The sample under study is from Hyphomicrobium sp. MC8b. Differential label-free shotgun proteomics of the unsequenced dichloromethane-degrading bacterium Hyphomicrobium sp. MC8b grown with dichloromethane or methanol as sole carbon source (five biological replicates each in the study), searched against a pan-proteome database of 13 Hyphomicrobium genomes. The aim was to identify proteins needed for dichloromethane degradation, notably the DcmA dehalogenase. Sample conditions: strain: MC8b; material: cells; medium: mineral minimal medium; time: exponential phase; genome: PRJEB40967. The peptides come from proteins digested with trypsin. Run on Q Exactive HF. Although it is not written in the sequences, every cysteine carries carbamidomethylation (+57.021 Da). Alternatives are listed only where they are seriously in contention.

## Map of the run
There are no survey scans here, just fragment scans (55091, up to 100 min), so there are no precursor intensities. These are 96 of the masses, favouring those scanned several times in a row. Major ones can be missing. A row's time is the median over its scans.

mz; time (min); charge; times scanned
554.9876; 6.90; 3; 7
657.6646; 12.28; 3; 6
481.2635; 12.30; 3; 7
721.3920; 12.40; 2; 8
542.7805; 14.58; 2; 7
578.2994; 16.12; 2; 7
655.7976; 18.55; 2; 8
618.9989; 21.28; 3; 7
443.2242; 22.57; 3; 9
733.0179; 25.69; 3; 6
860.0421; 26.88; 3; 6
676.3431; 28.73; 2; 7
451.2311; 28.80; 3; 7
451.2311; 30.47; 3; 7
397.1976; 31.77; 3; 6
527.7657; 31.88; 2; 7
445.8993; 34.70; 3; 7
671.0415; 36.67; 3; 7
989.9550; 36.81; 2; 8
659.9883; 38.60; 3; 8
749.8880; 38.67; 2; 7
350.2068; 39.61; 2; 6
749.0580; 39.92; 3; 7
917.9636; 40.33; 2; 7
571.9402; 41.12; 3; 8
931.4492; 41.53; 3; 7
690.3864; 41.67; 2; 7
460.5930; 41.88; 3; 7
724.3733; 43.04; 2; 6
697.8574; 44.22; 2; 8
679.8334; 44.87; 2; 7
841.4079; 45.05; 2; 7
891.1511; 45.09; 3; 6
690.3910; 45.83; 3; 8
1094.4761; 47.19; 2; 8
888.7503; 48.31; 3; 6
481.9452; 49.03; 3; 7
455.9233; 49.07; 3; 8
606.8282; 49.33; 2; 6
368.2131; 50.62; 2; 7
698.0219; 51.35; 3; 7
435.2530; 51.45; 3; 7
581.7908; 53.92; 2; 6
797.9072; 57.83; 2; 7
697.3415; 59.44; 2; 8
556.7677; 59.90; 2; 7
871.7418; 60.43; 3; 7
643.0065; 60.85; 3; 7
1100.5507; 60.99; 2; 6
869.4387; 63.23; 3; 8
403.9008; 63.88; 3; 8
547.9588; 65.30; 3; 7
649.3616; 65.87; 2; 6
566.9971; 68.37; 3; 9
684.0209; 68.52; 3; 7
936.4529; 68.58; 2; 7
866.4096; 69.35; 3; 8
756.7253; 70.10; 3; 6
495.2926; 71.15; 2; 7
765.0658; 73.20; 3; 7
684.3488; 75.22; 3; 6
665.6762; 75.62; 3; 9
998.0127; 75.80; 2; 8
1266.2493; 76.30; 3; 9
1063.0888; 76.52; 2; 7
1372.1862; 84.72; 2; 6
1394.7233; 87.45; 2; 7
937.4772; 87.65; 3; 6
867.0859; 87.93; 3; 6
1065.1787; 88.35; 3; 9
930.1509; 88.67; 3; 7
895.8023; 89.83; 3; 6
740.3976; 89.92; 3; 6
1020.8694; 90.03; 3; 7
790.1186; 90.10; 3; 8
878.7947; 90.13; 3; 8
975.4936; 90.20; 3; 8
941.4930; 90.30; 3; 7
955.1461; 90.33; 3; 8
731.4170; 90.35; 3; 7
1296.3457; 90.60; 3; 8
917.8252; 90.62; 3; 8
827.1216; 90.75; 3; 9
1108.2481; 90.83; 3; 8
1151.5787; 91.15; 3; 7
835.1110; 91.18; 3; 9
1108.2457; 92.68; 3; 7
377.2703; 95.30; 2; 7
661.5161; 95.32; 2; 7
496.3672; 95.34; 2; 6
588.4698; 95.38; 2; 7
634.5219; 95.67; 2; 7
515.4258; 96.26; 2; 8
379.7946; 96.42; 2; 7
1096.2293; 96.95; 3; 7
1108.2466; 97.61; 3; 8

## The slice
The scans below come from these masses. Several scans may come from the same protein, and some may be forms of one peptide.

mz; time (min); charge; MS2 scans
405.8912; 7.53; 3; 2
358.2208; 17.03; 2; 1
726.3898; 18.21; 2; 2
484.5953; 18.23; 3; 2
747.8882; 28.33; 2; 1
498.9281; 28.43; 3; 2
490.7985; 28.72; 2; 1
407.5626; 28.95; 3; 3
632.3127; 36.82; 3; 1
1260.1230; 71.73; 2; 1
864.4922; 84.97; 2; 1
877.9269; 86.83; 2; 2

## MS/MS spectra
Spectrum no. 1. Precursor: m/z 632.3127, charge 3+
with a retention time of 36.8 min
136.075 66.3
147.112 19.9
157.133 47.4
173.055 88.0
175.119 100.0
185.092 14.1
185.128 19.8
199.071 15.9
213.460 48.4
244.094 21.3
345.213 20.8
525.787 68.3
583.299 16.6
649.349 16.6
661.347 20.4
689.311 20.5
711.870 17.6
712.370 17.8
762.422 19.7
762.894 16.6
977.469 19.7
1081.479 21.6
Peptide: DGAQTTGVDFSLEDKRR
Estimated confidence: 90%
Annotated peaks: 173.055 is b2, 175.119 is y1, 244.094 is b3, 525.787 is y8++, 583.299 is y9++, 661.347 is y11++, 711.870 is y12++, 712.370 is y12++ isotope

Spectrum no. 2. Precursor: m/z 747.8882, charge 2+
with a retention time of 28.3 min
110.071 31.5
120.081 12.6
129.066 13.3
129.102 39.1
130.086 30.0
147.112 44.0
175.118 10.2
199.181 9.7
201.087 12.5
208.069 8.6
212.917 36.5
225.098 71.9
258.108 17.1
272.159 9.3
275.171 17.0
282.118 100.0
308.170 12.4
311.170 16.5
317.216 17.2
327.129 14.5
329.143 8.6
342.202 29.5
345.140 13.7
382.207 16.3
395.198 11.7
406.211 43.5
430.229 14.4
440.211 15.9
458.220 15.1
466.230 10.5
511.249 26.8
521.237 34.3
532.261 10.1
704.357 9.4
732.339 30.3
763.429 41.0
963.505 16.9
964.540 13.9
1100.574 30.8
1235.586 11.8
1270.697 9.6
Peptide: SHGIHAEPTTFGLK
Estimated confidence: 99%
Annotated peaks: 110.071 is imm H, 120.081 is imm F, 129.102 is y1-H2O, 130.086 is y1-NH3, 147.112 is y1, 201.087 is int(AE), 225.098 is b2, 282.118 is b3, 308.170 is int(HGI), 317.216 is y3, 395.198 is b4, 532.261 is b5, 732.339 is b7, 763.429 is y7, 963.505 is y9, 1100.574 is y10, 1235.586 is b12, 1270.697 is y12

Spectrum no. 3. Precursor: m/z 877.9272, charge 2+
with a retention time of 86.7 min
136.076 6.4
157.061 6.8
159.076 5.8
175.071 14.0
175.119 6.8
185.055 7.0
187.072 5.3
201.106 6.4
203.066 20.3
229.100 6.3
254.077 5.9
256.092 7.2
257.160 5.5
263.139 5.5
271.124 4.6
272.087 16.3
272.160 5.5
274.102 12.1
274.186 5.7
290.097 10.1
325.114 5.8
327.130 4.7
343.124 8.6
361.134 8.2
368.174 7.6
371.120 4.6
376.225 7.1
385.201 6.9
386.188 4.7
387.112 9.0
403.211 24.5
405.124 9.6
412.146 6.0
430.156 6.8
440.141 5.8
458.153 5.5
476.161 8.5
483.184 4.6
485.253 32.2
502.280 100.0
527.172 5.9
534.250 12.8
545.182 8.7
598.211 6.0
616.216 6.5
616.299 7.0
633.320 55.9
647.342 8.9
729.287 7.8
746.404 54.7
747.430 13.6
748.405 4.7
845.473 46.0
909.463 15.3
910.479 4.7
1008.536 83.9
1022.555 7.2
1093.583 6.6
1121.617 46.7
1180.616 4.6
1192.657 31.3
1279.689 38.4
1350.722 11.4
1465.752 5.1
Peptide: unknown

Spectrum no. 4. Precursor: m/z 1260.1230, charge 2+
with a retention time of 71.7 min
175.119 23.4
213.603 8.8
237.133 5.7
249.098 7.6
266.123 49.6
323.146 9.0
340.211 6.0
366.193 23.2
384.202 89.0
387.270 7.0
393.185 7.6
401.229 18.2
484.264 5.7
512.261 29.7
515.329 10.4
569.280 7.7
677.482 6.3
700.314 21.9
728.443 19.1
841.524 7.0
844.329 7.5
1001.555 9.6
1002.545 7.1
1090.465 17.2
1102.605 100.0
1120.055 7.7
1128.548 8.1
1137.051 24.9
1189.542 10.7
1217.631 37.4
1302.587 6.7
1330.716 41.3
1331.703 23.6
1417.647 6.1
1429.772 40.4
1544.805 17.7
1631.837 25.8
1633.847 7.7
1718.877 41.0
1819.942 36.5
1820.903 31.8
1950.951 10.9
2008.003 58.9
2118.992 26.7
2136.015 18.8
Peptide: FVHQGMTSSDVLDTCLNVQLVR
Estimated confidence: 99%
Annotated peaks: 175.119 is y1, 237.133 is int(VH), 266.123 is int(HQ), 323.146 is int(HQG), 366.193 is b3-H2O, 384.202 is b3, 387.270 is y3, 484.264 is a4, 512.261 is b4, 515.329 is y4, 569.280 is b5, 700.314 is b6, 728.443 is y6, 841.524 is y7, 1001.555 is y8, 1090.465 is b10, 1102.605 is y9, 1128.548 is y20-NH3++, 1137.051 is y20++, 1189.542 is b11, 1217.631 is y10, 1330.716 is y11, 1417.647 is b13, 1429.772 is y12, 1544.805 is y13, 1631.837 is y14, 1718.877 is y15, 1819.942 is y16, 1950.951 is y17, 2008.003 is y18, 2118.992 is y19-NH3, 2136.015 is y19

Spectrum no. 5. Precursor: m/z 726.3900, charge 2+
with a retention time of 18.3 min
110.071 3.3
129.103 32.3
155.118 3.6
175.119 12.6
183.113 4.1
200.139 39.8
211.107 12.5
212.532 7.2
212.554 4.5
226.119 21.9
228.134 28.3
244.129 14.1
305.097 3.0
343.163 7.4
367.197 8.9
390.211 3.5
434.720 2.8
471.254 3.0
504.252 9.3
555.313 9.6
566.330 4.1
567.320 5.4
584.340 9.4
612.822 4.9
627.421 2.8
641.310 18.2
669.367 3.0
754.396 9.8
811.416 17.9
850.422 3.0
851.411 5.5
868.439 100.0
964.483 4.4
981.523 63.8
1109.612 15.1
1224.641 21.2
Peptide: NLDKLGGLHNSQR
Estimated confidence: 99%
Annotated peaks: 110.071 is imm H, 175.119 is y1, 200.139 is a2, 211.107 is b2-NH3, 228.134 is b2, 244.129 is int(DK), 343.163 is b3, 390.211 is y3, 434.720 is y8++, 471.254 is b4, 504.252 is y4, 555.313 is y10++, 566.330 is b5-H2O, 584.340 is b5, 612.822 is y11++, 641.310 is y5, 669.367 is y12++, 754.396 is y6, 811.416 is y7, 850.422 is y8-H2O, 851.411 is y8-NH3, 868.439 is y8, 981.523 is y9, 1109.612 is y10, 1224.641 is y11

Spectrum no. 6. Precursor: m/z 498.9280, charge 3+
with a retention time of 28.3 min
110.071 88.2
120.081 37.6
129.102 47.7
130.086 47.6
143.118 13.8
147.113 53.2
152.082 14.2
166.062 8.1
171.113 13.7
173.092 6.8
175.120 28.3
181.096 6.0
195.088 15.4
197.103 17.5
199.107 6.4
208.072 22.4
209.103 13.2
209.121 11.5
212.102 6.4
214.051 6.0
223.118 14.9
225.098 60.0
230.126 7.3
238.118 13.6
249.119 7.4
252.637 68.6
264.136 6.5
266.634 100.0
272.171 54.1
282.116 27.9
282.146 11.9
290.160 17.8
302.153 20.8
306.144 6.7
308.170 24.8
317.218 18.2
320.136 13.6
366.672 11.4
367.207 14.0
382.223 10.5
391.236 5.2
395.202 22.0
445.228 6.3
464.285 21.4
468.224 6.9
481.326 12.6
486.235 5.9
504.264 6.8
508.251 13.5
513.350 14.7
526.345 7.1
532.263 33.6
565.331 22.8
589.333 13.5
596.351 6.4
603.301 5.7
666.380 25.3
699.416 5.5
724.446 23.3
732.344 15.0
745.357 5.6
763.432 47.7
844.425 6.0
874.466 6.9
The same neutral mass as scan 2, at another charge and at about the same time. The peaks in common include that scan's b2, b3, b4, b5, b7, y1, y3 and y7.
Peptide: SHGIHAEPTTFGLK
Estimated confidence: 99%
Annotated peaks: 110.071 is imm H, 120.081 is imm F, 129.102 is y1-H2O, 130.086 is y1-NH3, 143.118 is int(GI-CO), 147.113 is y1, 171.113 is int(GI), 181.096 is int(PT-H2O), 195.088 is int(HG), 197.103 is a2, 199.107 is int(PT), 209.103 is int(HA), 225.098 is b2, 266.634 is b5++, 282.116 is b3, 302.153 is b6++, 306.144 is int(TFG), 308.170 is int(HGI), 317.218 is y3, 366.672 is b7++, 367.207 is a4, 382.223 is y7++, 395.202 is b4, 445.228 is int(HGIH), 464.285 is y4, 504.264 is a5, 532.263 is b5, 565.331 is y5, 603.301 is b6, 666.380 is y6, 732.344 is b7, 763.432 is y7, 874.466 is y8-H2O

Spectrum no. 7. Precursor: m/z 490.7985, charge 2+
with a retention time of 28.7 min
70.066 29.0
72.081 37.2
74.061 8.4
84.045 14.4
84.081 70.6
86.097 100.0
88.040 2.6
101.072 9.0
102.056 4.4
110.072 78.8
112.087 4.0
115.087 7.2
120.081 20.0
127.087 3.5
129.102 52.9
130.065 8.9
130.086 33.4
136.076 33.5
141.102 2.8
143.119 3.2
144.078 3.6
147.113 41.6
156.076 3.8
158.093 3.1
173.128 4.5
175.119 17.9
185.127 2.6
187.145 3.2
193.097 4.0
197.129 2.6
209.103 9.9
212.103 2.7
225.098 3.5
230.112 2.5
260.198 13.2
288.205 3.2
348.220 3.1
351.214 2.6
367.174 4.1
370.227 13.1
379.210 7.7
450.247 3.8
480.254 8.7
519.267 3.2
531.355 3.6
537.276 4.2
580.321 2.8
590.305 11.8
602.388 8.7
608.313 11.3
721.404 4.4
Peptide: AGIHASALIK
Estimated confidence: 99%
Annotated peaks: 84.081 is imm K-NH3, 86.097 is imm L/I, 101.072 is a2, 110.072 is imm H, 129.102 is y1-H2O, 130.086 is y1-NH3, 147.113 is y1, 185.127 is int(AL), 209.103 is int(HA), 212.103 is int(ASA-H2O), 230.112 is int(ASA), 260.198 is y2, 351.214 is a4, 367.174 is int(HASA), 370.227 is y7++, 379.210 is b4, 450.247 is b5, 519.267 is b6-H2O, 531.355 is y5, 537.276 is b6, 580.321 is a7, 590.305 is b7-H2O, 602.388 is y6, 608.313 is b7, 721.404 is b8

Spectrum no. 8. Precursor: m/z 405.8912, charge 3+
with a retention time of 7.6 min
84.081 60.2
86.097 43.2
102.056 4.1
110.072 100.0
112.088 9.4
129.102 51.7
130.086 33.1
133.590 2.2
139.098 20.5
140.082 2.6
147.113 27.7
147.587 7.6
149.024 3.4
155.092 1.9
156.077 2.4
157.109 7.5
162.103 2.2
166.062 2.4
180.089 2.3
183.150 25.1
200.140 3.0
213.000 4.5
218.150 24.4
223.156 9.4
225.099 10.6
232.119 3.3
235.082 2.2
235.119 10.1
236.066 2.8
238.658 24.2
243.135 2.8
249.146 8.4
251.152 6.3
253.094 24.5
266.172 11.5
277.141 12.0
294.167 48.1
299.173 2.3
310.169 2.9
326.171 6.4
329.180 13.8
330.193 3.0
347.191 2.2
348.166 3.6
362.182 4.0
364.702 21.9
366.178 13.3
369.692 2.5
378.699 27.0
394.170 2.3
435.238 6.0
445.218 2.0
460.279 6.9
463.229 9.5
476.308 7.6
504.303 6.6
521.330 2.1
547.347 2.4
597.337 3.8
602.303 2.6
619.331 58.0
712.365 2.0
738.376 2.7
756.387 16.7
Peptide: KLAEIDQAEAK
Estimated confidence: 30%
Not ruled out: something else (confidence 70%)
Annotated peaks: 84.081 is imm K-NH3, 86.097 is imm L/I, 102.056 is imm E, 129.102 is y1-H2O, 130.086 is y1-NH3, 147.113 is y1, 200.140 is y2-H2O, 218.150 is y2, 329.180 is y3-H2O, 347.191 is y3, 378.699 is y7-H2O++, 435.238 is b8++, 756.387 is y7-H2O

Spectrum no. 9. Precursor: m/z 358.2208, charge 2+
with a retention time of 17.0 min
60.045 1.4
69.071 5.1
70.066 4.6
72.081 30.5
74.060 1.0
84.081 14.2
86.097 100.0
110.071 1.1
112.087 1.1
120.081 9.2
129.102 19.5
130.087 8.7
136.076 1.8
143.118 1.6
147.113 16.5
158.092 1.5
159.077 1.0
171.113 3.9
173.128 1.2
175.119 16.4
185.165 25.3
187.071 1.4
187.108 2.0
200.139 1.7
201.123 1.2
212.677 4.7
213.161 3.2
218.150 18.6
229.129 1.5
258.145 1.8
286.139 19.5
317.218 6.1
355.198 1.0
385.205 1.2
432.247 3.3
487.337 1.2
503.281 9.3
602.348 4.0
Peptide: IVADVAK
Estimated confidence: 98%
Annotated peaks: 72.081 is imm V, 84.081 is imm K-NH3, 86.097 is imm L/I, 129.102 is y1-H2O, 130.087 is y1-NH3, 143.118 is int(VA-CO), 147.113 is y1, 159.077 is int(AD-CO), 171.113 is int(VA), 185.165 is a2, 187.071 is int(AD), 200.139 is y2-H2O, 201.123 is y2-NH3, 213.161 is b2, 218.150 is y2, 286.139 is int(VAD), 317.218 is y3, 385.205 is int(VADV), 432.247 is y4, 503.281 is y5, 602.348 is y6

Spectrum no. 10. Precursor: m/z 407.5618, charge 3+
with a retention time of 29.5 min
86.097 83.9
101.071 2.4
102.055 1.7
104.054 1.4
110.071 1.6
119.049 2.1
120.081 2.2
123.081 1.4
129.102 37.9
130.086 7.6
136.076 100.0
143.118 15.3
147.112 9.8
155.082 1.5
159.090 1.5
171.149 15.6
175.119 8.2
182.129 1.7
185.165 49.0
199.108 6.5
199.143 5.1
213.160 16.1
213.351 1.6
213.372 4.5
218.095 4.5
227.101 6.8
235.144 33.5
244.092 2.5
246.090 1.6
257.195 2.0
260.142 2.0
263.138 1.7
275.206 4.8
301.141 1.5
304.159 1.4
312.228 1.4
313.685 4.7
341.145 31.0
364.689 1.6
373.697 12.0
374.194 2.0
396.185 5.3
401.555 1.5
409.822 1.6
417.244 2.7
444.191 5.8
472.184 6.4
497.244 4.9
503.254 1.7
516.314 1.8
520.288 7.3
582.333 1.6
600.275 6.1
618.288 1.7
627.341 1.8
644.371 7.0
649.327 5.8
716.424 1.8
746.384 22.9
Peptide: LVVYPENMKK
Estimated confidence: 99%
Annotated peaks: 86.097 is imm L/I, 102.055 is imm E, 104.054 is imm M, 129.102 is y1-H2O, 130.086 is y1-NH3, 136.076 is imm Y, 147.112 is y1, 171.149 is int(VV-CO), 185.165 is a2, 199.108 is int(PE-CO), 199.143 is int(VV), 213.160 is b2, 218.095 is int(NM-CO), 227.101 is int(PE), 235.144 is int(VY-CO), 244.092 is int(EN), 246.090 is int(NM), 257.195 is y2-H2O, 260.142 is int(MK), 263.138 is int(VY), 275.206 is y2, 312.228 is b3, 341.145 is int(PEN), 364.689 is y6-H2O++, 373.697 is y6++, 401.555 is prec-H2O+++, 472.184 is int(PENM), 520.288 is y4, 649.327 is y5, 746.384 is y6

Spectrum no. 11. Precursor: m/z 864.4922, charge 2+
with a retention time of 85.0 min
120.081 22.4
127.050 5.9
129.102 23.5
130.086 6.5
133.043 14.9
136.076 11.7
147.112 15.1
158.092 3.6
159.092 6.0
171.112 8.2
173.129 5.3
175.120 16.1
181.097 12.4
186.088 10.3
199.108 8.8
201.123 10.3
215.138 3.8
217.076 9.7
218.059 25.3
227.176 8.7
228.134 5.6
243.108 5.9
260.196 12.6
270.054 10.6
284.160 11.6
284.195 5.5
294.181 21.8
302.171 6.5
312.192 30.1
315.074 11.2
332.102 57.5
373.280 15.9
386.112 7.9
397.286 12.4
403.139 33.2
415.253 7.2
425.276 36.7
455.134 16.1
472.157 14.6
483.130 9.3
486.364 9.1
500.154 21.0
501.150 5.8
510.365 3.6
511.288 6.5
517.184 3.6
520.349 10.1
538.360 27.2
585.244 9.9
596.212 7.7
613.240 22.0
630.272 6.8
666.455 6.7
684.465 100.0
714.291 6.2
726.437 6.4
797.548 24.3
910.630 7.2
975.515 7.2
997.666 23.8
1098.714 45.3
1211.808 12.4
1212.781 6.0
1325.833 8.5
Peptide: CGNANLTSIIPTLLLK
Estimated confidence: 99%
Annotated peaks: 129.102 is y1-H2O, 130.086 is y1-NH3, 133.043 is a1, 147.112 is y1, 158.092 is int(NA-CO), 171.112 is int(PT-CO), 173.129 is int(SI-CO), 181.097 is int(PT-H2O), 186.088 is int(NA), 199.108 is int(PT), 201.123 is int(SI), 215.138 is int(LT), 218.059 is b2, 227.176 is int(II), 228.134 is int(NL), 243.108 is int(GNA), 260.196 is y2, 284.160 is int(LTS-H2O), 294.181 is int(IPT-H2O), 302.171 is int(LTS), 312.192 is int(IPT), 315.074 is b3-NH3, 332.102 is b3, 373.280 is y3, 386.112 is b4-NH3, 403.139 is b4, 415.253 is int(LTSI), 425.276 is int(IIPT), 486.364 is y4, 500.154 is b5-NH3, 517.184 is b5, 538.360 is int(PTLLL), 613.240 is b6-NH3, 630.272 is b6, 666.455 is y6-H2O, 684.465 is y6, 714.291 is b7-NH3, 797.548 is y7, 910.630 is y8, 997.666 is y9, 1098.714 is y10, 1325.833 is y12

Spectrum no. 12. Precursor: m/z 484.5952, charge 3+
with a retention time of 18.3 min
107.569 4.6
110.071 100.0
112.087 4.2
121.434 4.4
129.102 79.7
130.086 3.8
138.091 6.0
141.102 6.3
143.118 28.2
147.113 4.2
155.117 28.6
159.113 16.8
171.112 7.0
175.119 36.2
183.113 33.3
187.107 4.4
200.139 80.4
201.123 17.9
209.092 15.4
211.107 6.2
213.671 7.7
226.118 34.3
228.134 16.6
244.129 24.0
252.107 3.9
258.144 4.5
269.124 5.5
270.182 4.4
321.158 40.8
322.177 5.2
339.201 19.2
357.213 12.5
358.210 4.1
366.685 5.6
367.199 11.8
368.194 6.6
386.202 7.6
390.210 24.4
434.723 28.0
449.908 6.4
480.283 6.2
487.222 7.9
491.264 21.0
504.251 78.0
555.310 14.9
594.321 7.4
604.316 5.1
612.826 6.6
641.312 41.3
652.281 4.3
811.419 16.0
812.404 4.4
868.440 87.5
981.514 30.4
The same neutral mass as scan 5, in a different charge state and at about the same time. Recurring here: scan 5's y4, y5, y7, y8, y8++, y9, y10++ and y11++.
Peptide: NLDKLGGLHNSQR
Estimated confidence: 99%
Annotated peaks: 110.071 is imm H, 112.087 is imm R-NH3, 143.118 is int(LG-CO), 171.112 is int(LG), 175.119 is y1, 200.139 is a2, 211.107 is b2-NH3, 228.134 is b2, 244.129 is int(DK), 321.158 is y5++, 357.213 is int(LDK), 390.210 is y3, 434.723 is y8++, 487.222 is y4-NH3, 491.264 is y9++, 504.251 is y4, 555.310 is y10++, 604.316 is y11-NH3++, 612.826 is y11++, 641.312 is y5, 811.419 is y7, 868.440 is y8, 981.514 is y9

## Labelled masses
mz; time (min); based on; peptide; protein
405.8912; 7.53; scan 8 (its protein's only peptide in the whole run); KLAEIDQAEAK (only a guess); a variant or close relative of Hopanoid biosynthesis associated radical SAM protein HpnH (A0A1I7NKY4), if the peptide is right (rests on one peptide)
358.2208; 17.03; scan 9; IVADVAK; Citramalate synthase (A0A1I7NWQ7)
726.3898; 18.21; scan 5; NLDKLGGLHNSQR; Adenylosuccinate lyase (N0BE12)
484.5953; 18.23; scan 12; NLDKLGGLHNSQR; Adenylosuccinate lyase (N0BE12)
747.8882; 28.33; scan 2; SHGIHAEPTTFGLK; Adenylosuccinate lyase (N0BE12)
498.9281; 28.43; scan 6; SHGIHAEPTTFGLK; Adenylosuccinate lyase (N0BE12)
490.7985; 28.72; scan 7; AGIHASALIK; a variant or close relative of Citramalate synthase (A0A1I7NWQ7)
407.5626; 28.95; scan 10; LVVYPENMKK; Adenylosuccinate lyase (N0BE12)
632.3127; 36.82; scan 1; DGAQTTGVDFSLEDKRR; Citramalate synthase (A0A1I7NWQ7)
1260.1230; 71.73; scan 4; FVHQGMTSSDVLDTCLNVQLVR; Adenylosuccinate lyase (N0BE12)
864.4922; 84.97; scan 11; CGNANLTSIIPTLLLK; Citramalate synthase (A0A1I7NWQ7)
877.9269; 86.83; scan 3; unknown; -

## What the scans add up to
- Scans 1, 7, 9 and 11: 4 peptides of Citramalate synthase (SAMN04488557_4131, A0A1I7NWQ7, Hyphomicrobium facile) or of its close relatives.
- Scans 2, 4, 5, 6, 10 and 12: 4 peptides of Adenylosuccinate lyase (HYPDE_33463, N0BE12, Hyphomicrobium denitrificans). These scans cover residues 90-111, 143-156 and 337-359 of its 435 residues.